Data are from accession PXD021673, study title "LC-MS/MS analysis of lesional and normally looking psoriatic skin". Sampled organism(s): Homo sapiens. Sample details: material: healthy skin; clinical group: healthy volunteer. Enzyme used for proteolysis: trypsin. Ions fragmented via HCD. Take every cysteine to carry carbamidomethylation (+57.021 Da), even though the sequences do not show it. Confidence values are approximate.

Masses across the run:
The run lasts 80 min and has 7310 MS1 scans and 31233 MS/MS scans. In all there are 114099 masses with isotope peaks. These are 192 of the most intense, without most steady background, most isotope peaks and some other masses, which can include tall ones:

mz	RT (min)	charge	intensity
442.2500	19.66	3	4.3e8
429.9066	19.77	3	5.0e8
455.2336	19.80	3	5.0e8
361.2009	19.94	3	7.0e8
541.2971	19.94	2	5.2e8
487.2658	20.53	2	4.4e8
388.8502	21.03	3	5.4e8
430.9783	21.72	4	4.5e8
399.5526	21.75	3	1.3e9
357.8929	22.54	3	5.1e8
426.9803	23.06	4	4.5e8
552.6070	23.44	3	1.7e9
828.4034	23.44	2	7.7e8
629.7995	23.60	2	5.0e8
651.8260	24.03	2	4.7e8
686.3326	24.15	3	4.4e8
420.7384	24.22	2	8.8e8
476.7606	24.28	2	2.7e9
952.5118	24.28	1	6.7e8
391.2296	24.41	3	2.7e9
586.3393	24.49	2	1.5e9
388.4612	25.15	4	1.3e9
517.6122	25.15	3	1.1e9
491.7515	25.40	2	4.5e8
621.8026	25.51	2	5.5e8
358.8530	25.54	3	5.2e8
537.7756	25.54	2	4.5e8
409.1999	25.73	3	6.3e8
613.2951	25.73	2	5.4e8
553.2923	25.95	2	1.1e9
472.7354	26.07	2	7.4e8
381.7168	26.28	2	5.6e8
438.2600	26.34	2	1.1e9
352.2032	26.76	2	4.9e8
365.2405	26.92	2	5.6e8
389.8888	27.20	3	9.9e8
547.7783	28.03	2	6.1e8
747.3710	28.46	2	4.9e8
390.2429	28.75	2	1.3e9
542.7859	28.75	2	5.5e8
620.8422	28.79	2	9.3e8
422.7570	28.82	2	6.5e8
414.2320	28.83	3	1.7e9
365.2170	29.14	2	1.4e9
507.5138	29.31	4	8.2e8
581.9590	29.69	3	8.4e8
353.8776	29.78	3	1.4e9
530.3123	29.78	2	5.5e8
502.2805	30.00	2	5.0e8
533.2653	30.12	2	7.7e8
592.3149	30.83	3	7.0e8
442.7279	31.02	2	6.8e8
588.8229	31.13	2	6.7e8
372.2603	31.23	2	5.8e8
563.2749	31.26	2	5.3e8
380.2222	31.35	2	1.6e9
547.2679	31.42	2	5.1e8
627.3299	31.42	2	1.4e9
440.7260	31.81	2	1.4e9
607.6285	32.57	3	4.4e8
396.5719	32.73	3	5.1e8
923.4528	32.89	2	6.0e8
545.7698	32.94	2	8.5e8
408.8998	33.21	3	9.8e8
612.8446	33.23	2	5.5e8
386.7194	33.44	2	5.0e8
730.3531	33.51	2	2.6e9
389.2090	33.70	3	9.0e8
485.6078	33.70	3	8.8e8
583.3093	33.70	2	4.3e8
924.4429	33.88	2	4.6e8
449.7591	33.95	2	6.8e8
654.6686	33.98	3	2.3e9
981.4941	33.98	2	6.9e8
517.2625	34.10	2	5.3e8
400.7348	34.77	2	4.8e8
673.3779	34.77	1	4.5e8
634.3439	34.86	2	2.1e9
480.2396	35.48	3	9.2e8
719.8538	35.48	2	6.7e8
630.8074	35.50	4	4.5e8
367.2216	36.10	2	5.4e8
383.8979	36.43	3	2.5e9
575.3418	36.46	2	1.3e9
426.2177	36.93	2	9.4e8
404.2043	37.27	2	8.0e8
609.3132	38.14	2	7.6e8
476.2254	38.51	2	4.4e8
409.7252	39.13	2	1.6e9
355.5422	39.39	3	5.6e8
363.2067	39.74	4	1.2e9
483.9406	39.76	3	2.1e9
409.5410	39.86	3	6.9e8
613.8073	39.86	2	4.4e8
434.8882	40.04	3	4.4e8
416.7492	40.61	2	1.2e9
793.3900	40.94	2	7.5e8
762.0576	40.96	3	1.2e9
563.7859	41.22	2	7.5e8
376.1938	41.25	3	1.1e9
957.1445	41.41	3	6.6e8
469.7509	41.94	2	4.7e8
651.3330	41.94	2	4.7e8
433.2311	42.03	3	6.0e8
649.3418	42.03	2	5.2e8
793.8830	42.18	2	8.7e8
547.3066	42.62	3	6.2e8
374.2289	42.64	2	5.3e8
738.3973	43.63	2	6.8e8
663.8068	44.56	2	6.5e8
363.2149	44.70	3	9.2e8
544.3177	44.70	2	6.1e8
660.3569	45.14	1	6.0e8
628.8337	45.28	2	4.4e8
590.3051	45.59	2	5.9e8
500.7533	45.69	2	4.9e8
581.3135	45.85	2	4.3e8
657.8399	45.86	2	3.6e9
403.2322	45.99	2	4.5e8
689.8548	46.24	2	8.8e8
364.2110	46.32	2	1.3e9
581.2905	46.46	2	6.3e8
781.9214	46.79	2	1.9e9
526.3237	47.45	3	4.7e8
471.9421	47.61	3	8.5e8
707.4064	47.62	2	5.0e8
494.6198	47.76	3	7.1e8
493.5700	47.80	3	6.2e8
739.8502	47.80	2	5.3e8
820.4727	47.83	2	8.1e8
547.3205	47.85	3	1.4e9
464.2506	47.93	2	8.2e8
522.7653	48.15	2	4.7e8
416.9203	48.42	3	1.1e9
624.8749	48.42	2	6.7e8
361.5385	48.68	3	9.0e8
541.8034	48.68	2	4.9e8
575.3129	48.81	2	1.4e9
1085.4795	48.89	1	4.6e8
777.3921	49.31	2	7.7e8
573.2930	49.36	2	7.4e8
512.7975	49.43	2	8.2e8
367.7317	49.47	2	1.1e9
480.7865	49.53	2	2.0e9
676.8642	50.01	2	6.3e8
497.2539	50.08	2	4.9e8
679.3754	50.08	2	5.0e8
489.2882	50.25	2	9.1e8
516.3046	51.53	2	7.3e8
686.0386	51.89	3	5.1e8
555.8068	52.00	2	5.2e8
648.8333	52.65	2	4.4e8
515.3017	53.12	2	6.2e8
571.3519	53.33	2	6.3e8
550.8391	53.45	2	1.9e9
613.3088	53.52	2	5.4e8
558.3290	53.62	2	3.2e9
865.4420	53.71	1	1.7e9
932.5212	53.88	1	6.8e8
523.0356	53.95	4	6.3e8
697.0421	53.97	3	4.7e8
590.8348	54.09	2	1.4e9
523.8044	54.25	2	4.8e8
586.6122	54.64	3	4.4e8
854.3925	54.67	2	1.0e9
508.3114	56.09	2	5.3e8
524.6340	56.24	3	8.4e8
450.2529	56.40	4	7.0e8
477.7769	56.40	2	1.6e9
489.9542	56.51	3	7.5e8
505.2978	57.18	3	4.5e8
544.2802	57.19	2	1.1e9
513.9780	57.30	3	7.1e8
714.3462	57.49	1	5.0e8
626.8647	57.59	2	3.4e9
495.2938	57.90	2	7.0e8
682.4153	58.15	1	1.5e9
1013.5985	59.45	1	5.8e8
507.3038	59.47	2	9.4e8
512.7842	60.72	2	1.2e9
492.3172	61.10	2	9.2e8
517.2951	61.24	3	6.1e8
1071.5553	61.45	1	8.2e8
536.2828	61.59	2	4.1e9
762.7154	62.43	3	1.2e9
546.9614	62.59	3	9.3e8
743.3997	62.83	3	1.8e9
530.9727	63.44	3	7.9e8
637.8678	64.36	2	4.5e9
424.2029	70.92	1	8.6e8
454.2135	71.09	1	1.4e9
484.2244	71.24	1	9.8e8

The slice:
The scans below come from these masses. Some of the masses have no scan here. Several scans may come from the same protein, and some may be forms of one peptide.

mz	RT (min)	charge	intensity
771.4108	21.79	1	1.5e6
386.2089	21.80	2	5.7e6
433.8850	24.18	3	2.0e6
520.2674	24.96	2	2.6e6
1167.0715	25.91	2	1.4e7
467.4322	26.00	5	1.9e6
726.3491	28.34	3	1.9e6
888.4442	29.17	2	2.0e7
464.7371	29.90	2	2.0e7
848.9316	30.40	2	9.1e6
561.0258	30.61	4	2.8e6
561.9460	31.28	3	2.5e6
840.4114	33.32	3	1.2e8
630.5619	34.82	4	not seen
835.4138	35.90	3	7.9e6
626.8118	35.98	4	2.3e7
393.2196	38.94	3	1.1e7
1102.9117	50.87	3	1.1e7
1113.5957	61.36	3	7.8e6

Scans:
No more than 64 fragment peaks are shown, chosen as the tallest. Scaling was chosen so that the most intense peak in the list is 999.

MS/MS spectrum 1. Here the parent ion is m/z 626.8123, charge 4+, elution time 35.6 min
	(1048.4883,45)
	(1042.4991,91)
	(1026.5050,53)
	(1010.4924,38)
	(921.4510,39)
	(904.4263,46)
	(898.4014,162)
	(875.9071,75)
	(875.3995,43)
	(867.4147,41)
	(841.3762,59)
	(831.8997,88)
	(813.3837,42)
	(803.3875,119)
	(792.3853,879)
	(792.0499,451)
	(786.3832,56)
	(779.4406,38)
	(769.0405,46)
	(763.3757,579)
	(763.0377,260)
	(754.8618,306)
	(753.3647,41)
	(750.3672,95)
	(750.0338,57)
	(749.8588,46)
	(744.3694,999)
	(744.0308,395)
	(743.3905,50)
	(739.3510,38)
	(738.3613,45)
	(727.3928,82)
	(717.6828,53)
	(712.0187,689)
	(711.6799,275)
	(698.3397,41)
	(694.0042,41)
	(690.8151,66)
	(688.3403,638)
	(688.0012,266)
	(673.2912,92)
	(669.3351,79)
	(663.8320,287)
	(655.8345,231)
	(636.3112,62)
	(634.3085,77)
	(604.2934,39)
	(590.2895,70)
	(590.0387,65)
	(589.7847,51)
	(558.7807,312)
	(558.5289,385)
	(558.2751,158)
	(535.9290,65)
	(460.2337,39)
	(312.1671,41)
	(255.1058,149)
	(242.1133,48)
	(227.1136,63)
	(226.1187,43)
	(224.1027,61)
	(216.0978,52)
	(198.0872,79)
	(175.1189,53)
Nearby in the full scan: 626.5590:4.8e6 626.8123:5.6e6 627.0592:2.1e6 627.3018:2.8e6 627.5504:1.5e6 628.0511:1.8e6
Peaks accounted for: 175.1189 (y1); 460.2337 (y4); 727.3928 (y7); 1026.5050 (y10); 655.8345 (y13++); 875.9071 (y18++); 636.3112 (y19+++); 669.3351 (y20+++); 688.3403 (y21+++); 712.0187 (y22+++); 744.3694 (y23+++); 763.3757 (y24+++); 792.3853 (y25+++); 216.0978 (b3); 312.1671 (y3-NH3); 867.4147 (y18-NH3++); 198.0872 (b3-H2O); 255.1058 (b4-H2O); 224.1027 (int. SGP-H2O); 226.1187 (int. GPA); 242.1133 (int. SGP)
Leading candidate: GASGPAGVRGPNGDAGRP[Oxidation]GEPGLMGPR via the M+1 peak 50%; else GASGPAGVRGPNGDAGRPGEP[Oxidation]GLMGPR via the M+1 peak 35%
The peaks do not settle the modification site.

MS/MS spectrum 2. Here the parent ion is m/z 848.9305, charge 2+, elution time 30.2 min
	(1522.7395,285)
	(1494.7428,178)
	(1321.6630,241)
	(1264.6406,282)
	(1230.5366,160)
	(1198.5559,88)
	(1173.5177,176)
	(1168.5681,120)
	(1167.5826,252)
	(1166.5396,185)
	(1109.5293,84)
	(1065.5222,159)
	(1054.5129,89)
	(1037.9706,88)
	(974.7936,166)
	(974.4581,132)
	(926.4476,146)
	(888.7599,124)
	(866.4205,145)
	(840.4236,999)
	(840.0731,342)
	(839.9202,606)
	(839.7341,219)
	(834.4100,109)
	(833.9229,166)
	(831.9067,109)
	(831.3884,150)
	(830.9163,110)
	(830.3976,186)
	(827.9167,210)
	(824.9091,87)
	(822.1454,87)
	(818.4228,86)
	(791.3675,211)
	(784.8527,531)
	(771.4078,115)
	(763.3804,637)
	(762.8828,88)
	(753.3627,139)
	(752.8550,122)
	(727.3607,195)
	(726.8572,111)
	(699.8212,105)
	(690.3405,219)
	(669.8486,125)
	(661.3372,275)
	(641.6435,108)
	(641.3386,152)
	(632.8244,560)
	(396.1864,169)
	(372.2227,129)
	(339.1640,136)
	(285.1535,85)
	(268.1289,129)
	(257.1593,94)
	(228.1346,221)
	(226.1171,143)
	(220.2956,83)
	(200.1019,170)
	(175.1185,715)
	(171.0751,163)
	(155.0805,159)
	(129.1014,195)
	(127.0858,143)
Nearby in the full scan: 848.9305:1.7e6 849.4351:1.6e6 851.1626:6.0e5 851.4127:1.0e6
Peaks accounted for: 175.1185 (y1); 771.4078 (y9); 641.3386 (y14++); 669.8486 (y15++); 228.1346 (b3); 926.4476 (b10); 1054.5129 (b12); 1198.5559 (b14); 1522.7395 (b18); 257.1593 (y2-NH3); 1167.5826 (y13-NH3); 1264.6406 (y14-NH3); 632.8244 (y14-NH3++); 1321.6630 (y15-NH3); 661.3372 (y15-NH3++); 726.8572 (y16-NH3++); 752.8550 (b18-H2O++); 753.3627 (b18-NH3++); 1494.7428 (a18); 839.9202 (p-H2O++); 840.4236 (p-NH3++); 127.0858 (int. GP-CO); 155.0805 (int. GP); 171.0751 (int. P[Oxidation]G); 226.1171 (int. GPA); 268.1289 (int. GPP[Oxidation]); 727.3607 (y16-NH3++ M+1)
Leading candidate: AGVMGPP[Oxidation]GSRGASGPAGVR 40%

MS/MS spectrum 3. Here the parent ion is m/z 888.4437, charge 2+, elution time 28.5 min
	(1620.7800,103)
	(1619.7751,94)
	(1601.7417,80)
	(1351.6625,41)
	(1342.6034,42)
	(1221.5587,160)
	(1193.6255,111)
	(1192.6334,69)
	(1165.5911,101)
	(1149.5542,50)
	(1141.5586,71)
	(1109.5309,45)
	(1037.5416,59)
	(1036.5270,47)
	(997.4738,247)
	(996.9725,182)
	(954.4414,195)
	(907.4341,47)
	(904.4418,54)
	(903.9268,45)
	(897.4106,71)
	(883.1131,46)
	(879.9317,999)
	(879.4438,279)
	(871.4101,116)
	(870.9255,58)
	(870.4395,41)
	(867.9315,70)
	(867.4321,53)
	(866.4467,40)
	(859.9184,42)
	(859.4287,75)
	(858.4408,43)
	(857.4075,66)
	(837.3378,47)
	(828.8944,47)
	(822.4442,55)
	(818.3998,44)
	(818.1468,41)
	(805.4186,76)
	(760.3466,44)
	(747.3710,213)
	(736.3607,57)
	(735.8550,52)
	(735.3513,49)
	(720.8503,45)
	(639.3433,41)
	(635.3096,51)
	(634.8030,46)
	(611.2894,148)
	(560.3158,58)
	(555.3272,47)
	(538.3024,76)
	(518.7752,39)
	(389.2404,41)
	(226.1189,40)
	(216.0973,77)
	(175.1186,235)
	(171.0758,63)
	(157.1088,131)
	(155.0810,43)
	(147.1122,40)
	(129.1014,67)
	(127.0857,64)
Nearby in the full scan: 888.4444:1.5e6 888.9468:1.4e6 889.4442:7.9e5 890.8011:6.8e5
Peaks accounted for: 175.1186 (y1); 555.3272 (y5); 822.4442 (y8); 1037.5416 (y11); 1165.5911 (y13); 1351.6625 (y15); 1619.7751 (y18); 611.2894 (b6); 897.4106 (b10); 954.4414 (b11); 1221.5587 (b14); 1601.7417 (b18); 157.1088 (y1-H2O); 538.3024 (y5-NH3); 805.4186 (y8-NH3); 879.4438 (p-H2O++); 879.9317 (p-NH3++); 127.0857 (int. GP-CO); 155.0810 (int. GP); 171.0758 (int. P[Oxidation]G); 216.0973 (int. AGS); 226.1189 (int. AGP); 1620.7800 (y18 M+1)
Leading candidate: RGPNGEAGSAGPP[Oxidation]GPP[Oxidation]GLR 35%

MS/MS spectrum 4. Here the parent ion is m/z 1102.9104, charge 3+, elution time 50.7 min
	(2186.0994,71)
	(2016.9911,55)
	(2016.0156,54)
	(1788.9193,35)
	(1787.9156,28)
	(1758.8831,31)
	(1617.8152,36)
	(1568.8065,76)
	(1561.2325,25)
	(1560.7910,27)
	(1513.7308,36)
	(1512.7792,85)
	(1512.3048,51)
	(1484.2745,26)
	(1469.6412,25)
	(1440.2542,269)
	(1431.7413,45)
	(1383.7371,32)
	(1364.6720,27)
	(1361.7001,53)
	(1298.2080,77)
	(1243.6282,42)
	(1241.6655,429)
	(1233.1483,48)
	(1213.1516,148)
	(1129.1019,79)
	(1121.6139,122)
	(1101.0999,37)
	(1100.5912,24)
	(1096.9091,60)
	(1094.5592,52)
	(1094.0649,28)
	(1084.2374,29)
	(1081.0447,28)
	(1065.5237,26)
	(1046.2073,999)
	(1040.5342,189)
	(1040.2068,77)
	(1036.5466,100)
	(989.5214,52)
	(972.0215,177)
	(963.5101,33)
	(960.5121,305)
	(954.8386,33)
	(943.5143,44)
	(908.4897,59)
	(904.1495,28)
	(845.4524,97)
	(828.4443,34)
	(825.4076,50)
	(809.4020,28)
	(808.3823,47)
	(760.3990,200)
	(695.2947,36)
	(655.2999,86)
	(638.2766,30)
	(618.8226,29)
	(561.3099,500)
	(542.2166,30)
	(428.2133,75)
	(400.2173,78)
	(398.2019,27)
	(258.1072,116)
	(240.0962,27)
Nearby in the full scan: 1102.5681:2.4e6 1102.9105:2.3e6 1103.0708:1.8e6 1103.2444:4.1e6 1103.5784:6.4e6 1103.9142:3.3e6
Peaks accounted for: 908.4897 (y10); 1121.6139 (y12); 561.3099 (y12++); 618.8226 (y13++); 760.3990 (y16++); 845.4524 (y18++); 943.5143 (y20++); 972.0215 (y21++); 1036.5466 (y22++); 1100.5912 (y23++); 1129.1019 (y24++); 1213.1516 (y26++); 1241.6655 (y27++); 1298.2080 (y28++); 1383.7371 (y30++); 1440.2542 (y31++); 1568.8065 (y34++); 1046.2073 (y34+++); 428.2133 (b5); 825.4076 (b9); 1364.6720 (b15); 1617.8152 (b18); 1787.9156 (b20); 2186.0994 (b24); 963.5101 (y21-NH3++); 1233.1483 (y27-NH3++); 1431.7413 (y31-NH3++); 695.2947 (b8-NH3); 808.3823 (b9-NH3); 400.2173 (a5); 1096.9091 (p-H2O+++); 240.0962 (int. P[Oxidation]GS-H2O); 258.1072 (int. P[Oxidation]GS); 398.2019 (int. P[Oxidation]GNI); 542.2166 (int. P[Oxidation]GSP[Oxidation]GN); 1101.0999 (y23++ M+1); 1788.9193 (b20 M+1)
Leading candidate: GLP[Oxidation]GSP[Oxidation]GNIGPAGKEGPVGLP[Oxidation]GIDGRP[Oxidation]GPIGPAGAR 35%

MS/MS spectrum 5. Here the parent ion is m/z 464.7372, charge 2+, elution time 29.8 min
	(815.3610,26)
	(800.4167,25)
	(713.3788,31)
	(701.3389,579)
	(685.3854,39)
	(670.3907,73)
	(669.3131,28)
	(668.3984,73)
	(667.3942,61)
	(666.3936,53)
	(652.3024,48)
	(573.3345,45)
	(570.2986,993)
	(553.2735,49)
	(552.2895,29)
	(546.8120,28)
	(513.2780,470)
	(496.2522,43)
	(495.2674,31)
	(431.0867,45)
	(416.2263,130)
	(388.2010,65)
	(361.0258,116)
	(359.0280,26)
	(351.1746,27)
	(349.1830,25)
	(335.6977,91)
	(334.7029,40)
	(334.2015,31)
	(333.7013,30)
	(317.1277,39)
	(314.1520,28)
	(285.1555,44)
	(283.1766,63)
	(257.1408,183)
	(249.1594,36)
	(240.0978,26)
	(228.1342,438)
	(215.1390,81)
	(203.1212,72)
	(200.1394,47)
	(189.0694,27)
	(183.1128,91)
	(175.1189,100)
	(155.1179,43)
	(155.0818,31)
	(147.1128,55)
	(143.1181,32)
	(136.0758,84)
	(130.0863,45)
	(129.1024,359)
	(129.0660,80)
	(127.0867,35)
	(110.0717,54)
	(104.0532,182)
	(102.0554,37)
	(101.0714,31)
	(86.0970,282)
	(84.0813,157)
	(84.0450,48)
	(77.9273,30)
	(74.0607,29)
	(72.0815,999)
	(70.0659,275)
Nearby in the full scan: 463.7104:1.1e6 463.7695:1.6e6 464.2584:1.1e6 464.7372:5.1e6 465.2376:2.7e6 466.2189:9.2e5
Peaks accounted for: 175.1189 (y1); 416.2263 (y4); 513.2780 (y5); 257.1408 (y5++); 570.2986 (y6); 701.3389 (y7); 351.1746 (y7++); 129.0660 (b2); 228.1342 (b3); 495.2674 (y5-H2O); 496.2522 (y5-NH3); 552.2895 (y6-H2O); 553.2735 (y6-NH3); 101.0714 (a2); 200.1394 (a3); 127.0867 (int. GP-CO); 155.0818 (int. GP); 189.0694 (int. MG); 70.0659 (immonium P); 72.0815 (immonium V); 104.0532 (immonium M)
Leading candidate: AGVMGPPGSR 99%

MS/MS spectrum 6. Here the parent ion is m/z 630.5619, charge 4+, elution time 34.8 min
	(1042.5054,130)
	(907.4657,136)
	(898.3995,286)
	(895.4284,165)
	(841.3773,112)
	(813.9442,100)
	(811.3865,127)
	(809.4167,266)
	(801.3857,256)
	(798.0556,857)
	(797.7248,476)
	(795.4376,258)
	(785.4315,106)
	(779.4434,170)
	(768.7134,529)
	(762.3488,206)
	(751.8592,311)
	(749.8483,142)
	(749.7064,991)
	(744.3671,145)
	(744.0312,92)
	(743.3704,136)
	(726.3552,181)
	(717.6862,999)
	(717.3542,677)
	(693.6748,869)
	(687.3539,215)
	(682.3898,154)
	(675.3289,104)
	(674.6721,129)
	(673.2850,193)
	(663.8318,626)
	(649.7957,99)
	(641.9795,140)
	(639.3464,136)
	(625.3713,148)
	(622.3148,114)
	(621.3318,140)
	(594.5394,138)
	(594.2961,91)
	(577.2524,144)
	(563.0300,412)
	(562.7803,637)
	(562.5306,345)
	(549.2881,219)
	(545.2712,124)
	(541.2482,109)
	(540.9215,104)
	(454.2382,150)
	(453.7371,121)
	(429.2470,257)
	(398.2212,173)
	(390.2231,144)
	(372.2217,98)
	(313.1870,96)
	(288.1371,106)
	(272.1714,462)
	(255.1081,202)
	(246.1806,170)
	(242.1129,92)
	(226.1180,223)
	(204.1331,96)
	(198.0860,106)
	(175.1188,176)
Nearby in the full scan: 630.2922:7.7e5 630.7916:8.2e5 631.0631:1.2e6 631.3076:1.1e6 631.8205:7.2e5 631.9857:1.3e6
Peaks accounted for: 175.1188 (y1); 272.1714 (y2); 1042.5054 (y10); 663.8318 (y13++); 674.6721 (y20+++); 693.6748 (y21+++); 717.3542 (y22+++); 749.7064 (y23+++); 768.7134 (y24+++); 797.7248 (y25+++); 907.4657 (b11); 454.2382 (b11++); 726.3552 (y7-NH3); 198.0860 (b3-H2O); 255.1081 (b4-H2O); 226.1180 (int. GPA); 242.1129 (int. SGP); 717.6862 (y22+++ M+1); 798.0556 (y25+++ M+1)
Leading candidate: GASGPAGVRGPNGDAGRP[Oxidation]GEP[Oxidation]GLMGPR 30%; else GASGPAGVRGPNGDAGRP[Oxidation]GEPGLM[Oxidation]GPR 5%
The peaks do not settle the modification site.

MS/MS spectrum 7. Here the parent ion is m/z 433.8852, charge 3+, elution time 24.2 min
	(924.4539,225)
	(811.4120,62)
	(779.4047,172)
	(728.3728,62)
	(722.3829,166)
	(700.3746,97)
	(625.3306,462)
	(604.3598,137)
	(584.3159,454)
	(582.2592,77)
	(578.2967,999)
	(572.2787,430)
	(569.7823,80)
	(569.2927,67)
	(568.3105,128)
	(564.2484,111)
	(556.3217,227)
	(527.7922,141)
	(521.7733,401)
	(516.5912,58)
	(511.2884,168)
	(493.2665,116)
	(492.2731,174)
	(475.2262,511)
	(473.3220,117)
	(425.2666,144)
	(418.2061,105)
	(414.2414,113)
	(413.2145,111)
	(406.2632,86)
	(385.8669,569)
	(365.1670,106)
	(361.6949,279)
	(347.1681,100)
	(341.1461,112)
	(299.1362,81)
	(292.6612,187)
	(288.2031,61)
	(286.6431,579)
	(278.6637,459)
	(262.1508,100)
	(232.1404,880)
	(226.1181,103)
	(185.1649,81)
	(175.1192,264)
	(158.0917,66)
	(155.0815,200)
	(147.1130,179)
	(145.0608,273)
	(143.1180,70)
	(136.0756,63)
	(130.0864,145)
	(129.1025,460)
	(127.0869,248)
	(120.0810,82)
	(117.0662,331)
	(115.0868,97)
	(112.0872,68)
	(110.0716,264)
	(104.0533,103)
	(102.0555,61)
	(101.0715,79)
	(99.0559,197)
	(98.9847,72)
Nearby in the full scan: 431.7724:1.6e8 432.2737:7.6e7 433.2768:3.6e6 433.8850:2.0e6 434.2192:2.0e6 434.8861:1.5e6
Peaks accounted for: 175.1192 (y1); 232.1404 (y2); 347.1681 (y3); 418.2061 (y4); 475.2262 (y5); 572.2787 (y6); 286.6431 (y6++); 493.2665 (y10++); 521.7733 (y11++); 578.2967 (y12++); 385.8669 (y12+++); 145.0608 (b2); 728.3728 (b8); 413.2145 (b9++); 158.0917 (y1-NH3); 569.2927 (y12-H2O++); 569.7823 (y12-NH3++); 117.0662 (a2); 700.3746 (a8); 127.0869 (int. PG-CO); 155.0815 (int. PG); 226.1181 (int. PGA); 341.1461 (int. PGAD); 584.3159 (int. P[Oxidation]GSRGL); 112.0872 (immonium R-NH3)
Leading candidate: GSP[Oxidation]GSRGLPGADGR 90%

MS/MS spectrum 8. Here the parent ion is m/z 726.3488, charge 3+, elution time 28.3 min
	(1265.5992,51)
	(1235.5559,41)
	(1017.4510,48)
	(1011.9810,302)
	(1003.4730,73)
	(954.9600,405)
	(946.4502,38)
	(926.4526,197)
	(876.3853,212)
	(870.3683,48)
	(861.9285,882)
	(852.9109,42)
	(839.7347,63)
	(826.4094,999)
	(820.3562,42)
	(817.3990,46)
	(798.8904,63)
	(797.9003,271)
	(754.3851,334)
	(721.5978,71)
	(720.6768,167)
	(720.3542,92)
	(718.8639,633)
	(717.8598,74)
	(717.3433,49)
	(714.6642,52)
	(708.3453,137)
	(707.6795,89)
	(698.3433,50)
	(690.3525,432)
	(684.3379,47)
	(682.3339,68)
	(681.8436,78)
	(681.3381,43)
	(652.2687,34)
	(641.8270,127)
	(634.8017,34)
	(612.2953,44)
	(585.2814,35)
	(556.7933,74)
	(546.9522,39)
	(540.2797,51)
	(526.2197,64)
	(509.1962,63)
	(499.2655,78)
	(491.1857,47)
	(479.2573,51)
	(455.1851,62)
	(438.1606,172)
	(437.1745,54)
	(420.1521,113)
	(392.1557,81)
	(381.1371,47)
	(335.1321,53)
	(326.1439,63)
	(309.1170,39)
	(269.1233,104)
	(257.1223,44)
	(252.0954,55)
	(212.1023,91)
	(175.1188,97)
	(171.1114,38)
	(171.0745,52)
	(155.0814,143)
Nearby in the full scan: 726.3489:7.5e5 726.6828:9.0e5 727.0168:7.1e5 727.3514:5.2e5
Peaks accounted for: 175.1188 (y1); 556.7933 (y11++); 641.8270 (y13++); 690.3525 (y14++); 718.8639 (y15++); 754.3851 (y16++); 797.9003 (y17++); 826.4094 (y18++); 861.9285 (y19++); 926.4526 (y20++); 954.9600 (y21++); 1011.9810 (y22++); 155.0814 (b2); 269.1233 (b3); 326.1439 (b4); 455.1851 (b5); 526.2197 (b6); 499.2655 (y10-H2O++); 681.8436 (y14-NH3++); 817.3990 (y18-H2O++); 946.4502 (y21-NH3++); 1003.4730 (y22-NH3++); 252.0954 (b3-NH3); 309.1170 (b4-NH3); 437.1745 (b5-H2O); 438.1606 (b5-NH3); 509.1962 (b6-NH3); 652.2687 (b8-H2O); 720.6768 (p-NH3+++); 171.0745 (int. P[Oxidation]G); 171.1114 (int. GL); 212.1023 (int. PN)
Leading candidate: GPNGEAGSAGPP[Oxidation]GPP[Oxidation]GLRGSP[Oxidation]GSR 65%

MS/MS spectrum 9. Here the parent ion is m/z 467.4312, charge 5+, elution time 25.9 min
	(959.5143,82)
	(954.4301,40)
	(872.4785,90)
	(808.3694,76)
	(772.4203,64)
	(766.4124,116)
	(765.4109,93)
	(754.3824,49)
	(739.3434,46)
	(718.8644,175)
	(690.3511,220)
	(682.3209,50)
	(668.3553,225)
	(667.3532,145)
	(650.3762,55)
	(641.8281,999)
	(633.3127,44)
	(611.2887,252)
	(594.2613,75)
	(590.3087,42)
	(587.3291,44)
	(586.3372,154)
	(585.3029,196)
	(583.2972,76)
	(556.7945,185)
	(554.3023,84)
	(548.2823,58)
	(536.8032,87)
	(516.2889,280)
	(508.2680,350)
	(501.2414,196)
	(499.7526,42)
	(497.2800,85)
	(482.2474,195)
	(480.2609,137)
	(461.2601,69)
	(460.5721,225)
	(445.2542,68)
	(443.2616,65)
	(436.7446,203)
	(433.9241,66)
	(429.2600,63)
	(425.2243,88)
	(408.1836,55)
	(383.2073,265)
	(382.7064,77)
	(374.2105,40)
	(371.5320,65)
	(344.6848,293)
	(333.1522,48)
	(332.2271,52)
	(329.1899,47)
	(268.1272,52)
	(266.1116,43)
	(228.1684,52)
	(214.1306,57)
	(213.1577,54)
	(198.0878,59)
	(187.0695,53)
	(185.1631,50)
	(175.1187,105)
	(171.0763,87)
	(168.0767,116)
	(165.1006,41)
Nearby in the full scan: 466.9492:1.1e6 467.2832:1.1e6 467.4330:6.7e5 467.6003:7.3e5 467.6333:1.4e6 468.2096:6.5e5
Peaks accounted for: 175.1187 (y1); 508.2680 (y10++); 556.7945 (y11++); 371.5320 (y11+++); 585.3029 (y12++); 641.8281 (y13++); 690.3511 (y14++); 460.5721 (y14+++); 718.8644 (y15++); 754.3824 (y16++); 214.1306 (b2); 425.2243 (b4); 482.2474 (b5); 611.2887 (b6); 682.3209 (b7); 739.3434 (b8); 954.4301 (b11); 501.2414 (y5-H2O); 499.7526 (y10-NH3++); 548.2823 (y11-NH3++); 633.3127 (y13-NH3++); 594.2613 (b6-NH3); 333.1522 (b7-NH3++); 808.3694 (b9-H2O); 583.2972 (a6); 171.0763 (int. P[Oxidation]G); 187.0695 (int. GE); 268.1272 (int. GPP[Oxidation]); 497.2800 (int. P[Oxidation]GLRG)
Leading candidate: RGPNGEAGSAGPP[Oxidation]GPP[Oxidation]GLRGSP[Oxidation]GSR 75%

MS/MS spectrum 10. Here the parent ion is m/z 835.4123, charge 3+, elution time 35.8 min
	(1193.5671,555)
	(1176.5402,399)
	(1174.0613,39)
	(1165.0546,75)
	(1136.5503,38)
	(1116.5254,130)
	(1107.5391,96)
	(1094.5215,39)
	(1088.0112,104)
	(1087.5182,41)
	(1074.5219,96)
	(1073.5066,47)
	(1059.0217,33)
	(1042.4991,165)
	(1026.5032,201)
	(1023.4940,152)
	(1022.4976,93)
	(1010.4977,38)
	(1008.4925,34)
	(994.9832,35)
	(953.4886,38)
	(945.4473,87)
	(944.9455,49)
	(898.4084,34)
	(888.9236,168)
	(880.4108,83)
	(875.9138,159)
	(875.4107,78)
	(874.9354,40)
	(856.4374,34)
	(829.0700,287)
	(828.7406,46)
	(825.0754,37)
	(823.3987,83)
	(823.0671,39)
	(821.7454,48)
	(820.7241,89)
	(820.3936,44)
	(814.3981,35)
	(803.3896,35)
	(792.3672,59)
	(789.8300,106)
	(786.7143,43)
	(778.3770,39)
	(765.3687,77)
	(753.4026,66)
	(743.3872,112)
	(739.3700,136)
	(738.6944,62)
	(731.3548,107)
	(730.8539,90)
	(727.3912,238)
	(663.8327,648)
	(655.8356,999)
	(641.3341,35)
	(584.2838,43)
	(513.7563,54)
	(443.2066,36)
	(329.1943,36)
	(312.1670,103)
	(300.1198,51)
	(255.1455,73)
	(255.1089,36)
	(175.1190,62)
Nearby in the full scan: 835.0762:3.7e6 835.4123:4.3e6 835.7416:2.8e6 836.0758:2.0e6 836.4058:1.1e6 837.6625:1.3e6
Peaks accounted for: 175.1190 (y1); 329.1943 (y3); 727.3912 (y7); 856.4374 (y8); 1026.5032 (y10); 513.7563 (y10++); 655.8356 (y13++); 875.9138 (y18++); 753.4026 (b9); 1193.5671 (b14); 739.3700 (b17++); 888.9236 (b20++); 1022.4976 (b23++); 1088.0112 (b24++); 1116.5254 (b25++); 1165.0546 (b26++); 255.1455 (y2-NH3); 312.1670 (y3-NH3); 443.2066 (y4-NH3); 1008.4925 (y10-H2O); 945.4473 (y19-NH3++); 994.9832 (y20-NH3++); 1023.4940 (y21-NH3++); 1059.0217 (y22-NH3++); 255.1089 (b4-H2O); 1176.5402 (b14-NH3); 730.8539 (b17-NH3++); 880.4108 (b20-NH3++); 1107.5391 (b25-H2O++); 829.0700 (p-H2O+++); 300.1198 (int. P[Oxidation]GE); 731.3548 (b17-NH3++ M+1)
Leading candidate: GASGPAGVRGPNGDAGRP[Oxidation]GEPGLMGPR via the M+1 peak 90%

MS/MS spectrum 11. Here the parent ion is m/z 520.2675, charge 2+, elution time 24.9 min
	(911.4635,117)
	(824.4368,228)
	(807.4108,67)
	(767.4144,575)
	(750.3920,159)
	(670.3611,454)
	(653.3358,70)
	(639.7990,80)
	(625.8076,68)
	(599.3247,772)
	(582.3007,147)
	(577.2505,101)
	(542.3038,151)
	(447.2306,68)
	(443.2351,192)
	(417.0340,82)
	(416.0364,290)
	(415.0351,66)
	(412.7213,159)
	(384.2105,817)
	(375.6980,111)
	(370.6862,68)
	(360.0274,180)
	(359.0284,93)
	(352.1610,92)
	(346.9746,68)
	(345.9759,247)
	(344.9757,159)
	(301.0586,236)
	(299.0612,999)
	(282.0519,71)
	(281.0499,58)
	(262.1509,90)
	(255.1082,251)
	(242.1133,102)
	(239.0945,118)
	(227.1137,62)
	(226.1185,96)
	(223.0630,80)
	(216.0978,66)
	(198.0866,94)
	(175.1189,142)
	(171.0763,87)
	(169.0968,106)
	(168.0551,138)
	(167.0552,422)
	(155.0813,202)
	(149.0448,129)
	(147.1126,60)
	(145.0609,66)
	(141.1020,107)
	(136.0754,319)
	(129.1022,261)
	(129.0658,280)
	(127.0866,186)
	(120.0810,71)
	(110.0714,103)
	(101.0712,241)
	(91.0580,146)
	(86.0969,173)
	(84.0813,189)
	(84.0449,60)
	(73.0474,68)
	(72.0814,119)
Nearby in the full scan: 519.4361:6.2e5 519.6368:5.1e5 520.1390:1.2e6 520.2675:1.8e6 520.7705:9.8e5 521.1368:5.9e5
Peaks accounted for: 443.2351 (y4); 542.3038 (y5); 599.3247 (y6); 670.3611 (y7); 767.4144 (y8); 384.2105 (y8++); 824.4368 (y9); 412.7213 (y9++); 911.4635 (y10); 129.0658 (b2); 216.0978 (b3); 582.3007 (y6-NH3); 653.3358 (y7-NH3); 750.3920 (y8-NH3); 375.6980 (y8-NH3++); 807.4108 (y9-NH3); 447.2306 (y10-H2O++); 198.0866 (b3-H2O); 255.1082 (b4-H2O); 352.1610 (b5-H2O); 101.0712 (a2); 127.0866 (int. GP-CO); 141.1020 (int. PA-CO); 145.0609 (int. SG); 155.0813 (int. GP); 169.0968 (int. PA); 226.1185 (int. GPA); 242.1133 (int. SGP); 72.0814 (immonium V)
Leading candidate: GASGPAGVRGPN 99%

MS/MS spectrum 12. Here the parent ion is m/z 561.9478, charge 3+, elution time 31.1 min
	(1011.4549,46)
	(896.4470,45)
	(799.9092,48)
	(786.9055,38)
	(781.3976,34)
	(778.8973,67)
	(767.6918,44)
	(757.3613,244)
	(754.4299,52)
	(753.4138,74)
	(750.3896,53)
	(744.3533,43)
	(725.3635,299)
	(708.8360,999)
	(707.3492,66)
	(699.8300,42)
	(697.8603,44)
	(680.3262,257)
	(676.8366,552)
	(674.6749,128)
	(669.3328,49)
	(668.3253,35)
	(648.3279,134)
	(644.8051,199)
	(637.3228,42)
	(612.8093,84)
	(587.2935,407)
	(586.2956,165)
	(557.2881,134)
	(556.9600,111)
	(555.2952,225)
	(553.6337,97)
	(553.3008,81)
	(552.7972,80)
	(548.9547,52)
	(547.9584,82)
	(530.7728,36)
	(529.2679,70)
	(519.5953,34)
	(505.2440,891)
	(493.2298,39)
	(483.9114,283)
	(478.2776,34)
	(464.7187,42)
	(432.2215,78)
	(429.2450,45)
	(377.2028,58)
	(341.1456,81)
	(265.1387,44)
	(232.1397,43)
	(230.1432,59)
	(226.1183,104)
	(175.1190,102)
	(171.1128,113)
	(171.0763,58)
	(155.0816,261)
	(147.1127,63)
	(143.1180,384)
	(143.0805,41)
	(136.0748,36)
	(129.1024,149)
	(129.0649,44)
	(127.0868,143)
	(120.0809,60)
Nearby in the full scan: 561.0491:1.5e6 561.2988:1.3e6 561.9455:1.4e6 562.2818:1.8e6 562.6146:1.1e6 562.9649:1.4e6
Peaks accounted for: 175.1190 (y1); 432.2215 (y4); 529.2679 (y5); 265.1387 (y5++); 586.2956 (y6); 587.2935 (y12++); 644.8051 (y13++); 680.3262 (y14++); 708.8360 (y15++); 757.3613 (y16++); 505.2440 (y16+++); 171.1128 (b2); 669.3328 (y7-CH4SO); 555.2952 (y12-CH4SO++); 612.8093 (y13-CH4SO++); 648.3279 (y14-CH4SO++); 676.8366 (y15-CH4SO++); 699.8300 (y15-H2O++); 725.3635 (y16-CH4SO++); 707.3492 (b8-NH3); 143.1180 (a2); 226.1183 (int. PGA); 341.1456 (int. PGAD)
Leading candidate: GLPGADGRAGVM[Oxidation]GPP[Oxidation]GSR 70%

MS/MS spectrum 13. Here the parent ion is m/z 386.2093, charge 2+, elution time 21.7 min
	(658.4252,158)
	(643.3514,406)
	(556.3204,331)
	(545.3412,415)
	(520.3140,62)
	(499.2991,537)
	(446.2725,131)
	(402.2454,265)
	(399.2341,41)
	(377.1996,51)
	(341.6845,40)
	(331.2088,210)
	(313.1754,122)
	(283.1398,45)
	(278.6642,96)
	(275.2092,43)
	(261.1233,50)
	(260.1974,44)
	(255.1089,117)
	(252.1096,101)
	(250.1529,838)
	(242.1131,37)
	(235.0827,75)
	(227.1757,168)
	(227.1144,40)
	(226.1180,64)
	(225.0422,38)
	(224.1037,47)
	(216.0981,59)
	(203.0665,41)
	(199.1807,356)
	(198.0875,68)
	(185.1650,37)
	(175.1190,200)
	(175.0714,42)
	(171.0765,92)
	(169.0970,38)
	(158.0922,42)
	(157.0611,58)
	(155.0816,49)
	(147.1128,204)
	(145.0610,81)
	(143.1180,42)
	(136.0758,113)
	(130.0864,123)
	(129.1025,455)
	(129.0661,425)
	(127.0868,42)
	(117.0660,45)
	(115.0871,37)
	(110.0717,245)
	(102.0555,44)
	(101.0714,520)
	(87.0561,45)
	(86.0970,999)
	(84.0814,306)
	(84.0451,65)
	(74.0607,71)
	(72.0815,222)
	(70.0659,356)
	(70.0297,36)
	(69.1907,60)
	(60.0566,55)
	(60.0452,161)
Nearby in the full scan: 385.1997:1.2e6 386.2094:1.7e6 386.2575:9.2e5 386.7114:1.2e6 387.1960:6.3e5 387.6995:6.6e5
Relative to scan 11, this peptide measures about 268.12 Da lighter. Recurring here: scan 11's b2 and b3. Moved by the same mass, divided by the ion's charge: that scan's y4 to 175.1190 (y1 here), y6 to 331.2088 (y3 here), y7 to 402.2454 (y4 here), y8 to 499.2991 (y5 here), y8++ to 250.1529 (y5++ here).
Peaks accounted for: 175.1190 (y1); 331.2088 (y3); 402.2454 (y4); 499.2991 (y5); 250.1529 (y5++); 556.3204 (y6); 278.6642 (y6++); 643.3514 (y7); 129.0661 (b2); 216.0981 (b3); 158.0922 (y1-NH3); 313.1754 (y7-H2O++); 198.0875 (b3-H2O); 255.1089 (b4-H2O); 101.0714 (a2); 377.1996 (p-H2O++); 117.0660 (int. SG-CO); 127.0868 (int. GP-CO); 145.0610 (int. SG); 155.0816 (int. GP); 169.0970 (int. PA); 224.1037 (int. SGP-H2O); 226.1180 (int. GPA); 242.1131 (int. SGP); 283.1398 (int. GPAG); 60.0452 (immonium S); 70.0659 (immonium P); 72.0815 (immonium V)
Leading candidate: GASGPAGVR 99%

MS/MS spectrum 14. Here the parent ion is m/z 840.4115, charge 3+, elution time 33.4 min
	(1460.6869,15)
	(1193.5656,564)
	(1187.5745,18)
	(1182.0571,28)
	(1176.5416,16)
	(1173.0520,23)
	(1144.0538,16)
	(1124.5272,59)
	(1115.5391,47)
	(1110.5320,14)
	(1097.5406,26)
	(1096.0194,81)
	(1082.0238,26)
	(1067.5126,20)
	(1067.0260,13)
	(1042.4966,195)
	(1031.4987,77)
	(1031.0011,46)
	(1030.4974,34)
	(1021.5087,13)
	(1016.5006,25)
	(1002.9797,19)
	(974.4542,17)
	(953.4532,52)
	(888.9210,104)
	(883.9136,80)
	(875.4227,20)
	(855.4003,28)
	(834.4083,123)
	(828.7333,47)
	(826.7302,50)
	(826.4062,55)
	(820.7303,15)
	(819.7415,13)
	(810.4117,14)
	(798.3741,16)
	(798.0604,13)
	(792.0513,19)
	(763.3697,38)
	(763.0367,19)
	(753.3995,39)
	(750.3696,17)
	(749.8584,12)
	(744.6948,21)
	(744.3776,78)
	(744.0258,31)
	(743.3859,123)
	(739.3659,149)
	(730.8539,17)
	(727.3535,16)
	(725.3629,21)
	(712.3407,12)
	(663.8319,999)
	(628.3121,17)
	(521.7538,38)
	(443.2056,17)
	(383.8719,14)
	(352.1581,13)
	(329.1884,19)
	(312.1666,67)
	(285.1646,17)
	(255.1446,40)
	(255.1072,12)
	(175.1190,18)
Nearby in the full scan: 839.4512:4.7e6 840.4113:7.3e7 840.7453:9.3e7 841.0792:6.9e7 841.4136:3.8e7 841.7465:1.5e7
Peaks accounted for: 175.1190 (y1); 743.3859 (y7); 1042.4966 (y10); 521.7538 (y10++); 628.3121 (y12++); 663.8319 (y13++); 749.8584 (y15++); 855.4003 (y17++); 883.9136 (y18++); 753.3995 (b9); 1021.5087 (b12); 1193.5656 (b14); 739.3659 (b17++); 888.9210 (b20++); 1030.4974 (b23++); 1096.0194 (b24++); 1124.5272 (b25++); 1173.0520 (b26++); 255.1446 (y2-NH3); 312.1666 (y3-NH3); 443.2056 (y4-NH3); 712.3407 (y14-H2O++); 953.4532 (y19-NH3++); 1002.9797 (y20-NH3++); 1031.0011 (y21-H2O++); 1031.4987 (y21-NH3++); 1144.0538 (y24-NH3++); 1187.5745 (y25-NH3++); 255.1072 (b4-H2O); 352.1581 (b5-H2O); 1176.5416 (b14-NH3); 1460.6869 (b17-NH3); 730.8539 (b17-NH3++); 834.4083 (p-H2O+++); 285.1646 (int. AGR)
Leading candidate: GASGPAGVRGPNGDAGRP[Oxidation]GEP[Oxidation]GLMGPR 40%

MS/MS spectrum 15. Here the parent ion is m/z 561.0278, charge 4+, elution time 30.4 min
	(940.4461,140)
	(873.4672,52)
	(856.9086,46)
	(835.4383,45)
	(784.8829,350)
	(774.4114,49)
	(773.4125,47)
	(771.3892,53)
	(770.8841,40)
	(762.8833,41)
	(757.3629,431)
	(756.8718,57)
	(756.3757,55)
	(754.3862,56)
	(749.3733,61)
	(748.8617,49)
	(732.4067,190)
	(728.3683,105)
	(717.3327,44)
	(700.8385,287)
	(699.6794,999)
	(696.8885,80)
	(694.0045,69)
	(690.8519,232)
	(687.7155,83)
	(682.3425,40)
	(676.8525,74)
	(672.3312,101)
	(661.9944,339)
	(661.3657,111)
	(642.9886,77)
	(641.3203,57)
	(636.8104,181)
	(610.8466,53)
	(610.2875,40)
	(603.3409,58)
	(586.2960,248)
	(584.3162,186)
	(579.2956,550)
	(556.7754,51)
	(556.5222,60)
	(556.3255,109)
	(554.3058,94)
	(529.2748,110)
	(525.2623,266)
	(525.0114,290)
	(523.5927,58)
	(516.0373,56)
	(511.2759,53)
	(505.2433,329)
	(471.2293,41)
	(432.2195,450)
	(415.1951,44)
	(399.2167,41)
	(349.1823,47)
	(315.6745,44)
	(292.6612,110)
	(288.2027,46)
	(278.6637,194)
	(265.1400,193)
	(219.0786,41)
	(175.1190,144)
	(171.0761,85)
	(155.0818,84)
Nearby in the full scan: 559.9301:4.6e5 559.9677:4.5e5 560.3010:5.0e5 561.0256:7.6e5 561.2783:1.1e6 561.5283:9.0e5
Relative to scan 7, the neutral mass is about 941.45 Da heavier. The peaks in common include scan 7's b8 and y1. Moved by the same mass, divided by the ion's charge: scan 7's y6++ to 757.3629 (y16++ here), y12+++ to 699.6794 (y22+++ here).
Peaks accounted for: 175.1190 (y1); 432.2195 (y4); 529.2748 (y5); 265.1400 (y5++); 586.2960 (y6); 717.3327 (y7); 579.2956 (y12++); 636.8104 (y13++); 672.3312 (y14++); 700.8385 (y15++); 757.3629 (y16++); 505.2433 (y16+++); 642.9886 (y20+++); 661.9944 (y21+++); 699.6794 (y22+++); 525.0114 (y22++++); 728.3683 (b8); 762.8833 (b17++); 856.9086 (b19++); 415.1951 (y4-NH3); 556.5222 (p-H2O++++); 155.0818 (int. GP); 171.0761 (int. P[Oxidation]G); 471.2293 (int. P[Oxidation]GSRG); 584.3162 (int. P[Oxidation]GSRGL); 525.2623 (y22++++ M+1); 556.7754 (p-H2O++++ M+1)
Leading candidate: GSP[Oxidation]GSRGLP[Oxidation]GADGRAGVMGPP[Oxidation]GSR 65%

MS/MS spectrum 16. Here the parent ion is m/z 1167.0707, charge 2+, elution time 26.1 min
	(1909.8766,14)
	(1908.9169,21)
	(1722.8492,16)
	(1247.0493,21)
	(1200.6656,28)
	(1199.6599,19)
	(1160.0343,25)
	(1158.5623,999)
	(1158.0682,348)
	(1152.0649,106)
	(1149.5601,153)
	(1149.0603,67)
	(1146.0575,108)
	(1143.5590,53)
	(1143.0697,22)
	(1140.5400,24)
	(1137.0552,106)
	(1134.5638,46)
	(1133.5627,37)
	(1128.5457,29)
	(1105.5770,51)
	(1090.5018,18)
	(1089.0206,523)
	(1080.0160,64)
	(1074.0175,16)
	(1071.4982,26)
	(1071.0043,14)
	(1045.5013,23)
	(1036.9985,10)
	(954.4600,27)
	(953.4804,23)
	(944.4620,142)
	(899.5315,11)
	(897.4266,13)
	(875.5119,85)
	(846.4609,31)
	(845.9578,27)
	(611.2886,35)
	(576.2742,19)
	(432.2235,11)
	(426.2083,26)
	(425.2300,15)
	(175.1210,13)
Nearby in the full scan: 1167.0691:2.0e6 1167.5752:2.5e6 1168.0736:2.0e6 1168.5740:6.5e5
Peaks accounted for: 175.1210 (y1); 432.2235 (y4); 576.2742 (y6); 1722.8492 (y19); 1908.9169 (y21); 1089.0206 (y24++); 425.2300 (b4); 611.2886 (b6); 897.4266 (b10); 1080.0160 (b24++); 1071.0043 (b24-H2O++); 1071.4982 (b24-NH3++); 1158.0682 (p-H2O++); 1158.5623 (p-NH3++)
Leading candidate: RGPNGEAGSAGPP[Oxidation]GPP[Oxidation]GLRGSP[Oxidation]GSR 30%

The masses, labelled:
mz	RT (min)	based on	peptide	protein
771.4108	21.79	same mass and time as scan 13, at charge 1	GASGPAGVR	COL1A2
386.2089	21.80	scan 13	GASGPAGVR	COL1A2
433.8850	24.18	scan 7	GSP[Oxidation]GSRGLPGADGR	COL1A2
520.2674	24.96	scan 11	GASGPAGVRGPN	COL1A2
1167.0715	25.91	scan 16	RGPNGEAGSAGPP[Oxidation]GPP[Oxidation]GLRGSP[Oxidation]GSR (only a guess)	COL1A2, if the peptide is right
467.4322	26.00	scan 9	RGPNGEAGSAGPP[Oxidation]GPP[Oxidation]GLRGSP[Oxidation]GSR (uncertain)	COL1A2, if the peptide is right
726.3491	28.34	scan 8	GPNGEAGSAGPP[Oxidation]GPP[Oxidation]GLRGSP[Oxidation]GSR (uncertain)	COL1A2, if the peptide is right
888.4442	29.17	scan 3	RGPNGEAGSAGPP[Oxidation]GPP[Oxidation]GLR (only a guess)	COL1A2, if the peptide is right
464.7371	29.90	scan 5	AGVMGPPGSR	COL1A2
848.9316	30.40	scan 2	AGVMGPP[Oxidation]GSRGASGPAGVR (only a guess)	COL1A2, if the peptide is right
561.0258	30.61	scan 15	GSP[Oxidation]GSRGLP[Oxidation]GADGRAGVMGPP[Oxidation]GSR (uncertain)	COL1A2, if the peptide is right
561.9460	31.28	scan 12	GLPGADGRAGVM[Oxidation]GPP[Oxidation]GSR (uncertain)	COL1A2, if the peptide is right
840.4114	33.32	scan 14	GASGPAGVRGPNGDAGRP[Oxidation]GEP[Oxidation]GLMGPR (only a guess)	COL1A2, if the peptide is right
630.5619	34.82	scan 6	GASGPAGVRGPNGDAGRP[Oxidation]GEP[Oxidation]GLMGPR (only a guess)	COL1A2, if the peptide is right
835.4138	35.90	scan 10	GASGPAGVRGPNGDAGRP[Oxidation]GEPGLMGPR via the M+1 peak	COL1A2
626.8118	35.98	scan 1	GASGPAGVRGPNGDAGRP[Oxidation]GEPGLMGPR via the M+1 peak (site uncertain)	COL1A2
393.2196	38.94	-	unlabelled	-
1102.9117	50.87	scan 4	GLP[Oxidation]GSP[Oxidation]GNIGPAGKEGPVGLP[Oxidation]GIDGRP[Oxidation]GPIGPAGAR (only a guess)	COL1A2, if the peptide is right
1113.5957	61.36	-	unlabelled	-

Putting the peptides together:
- Scans 1, 5, 7, 10, 11 and 13: 5 peptides of Collagen alpha-2(I) chain (COL1A2, P08123). These scans cover residues 400-450 of its 1366 residues. Scans 2, 3, 4, 6, 8, 9, 12, 14, 15 and 16 may belong here too.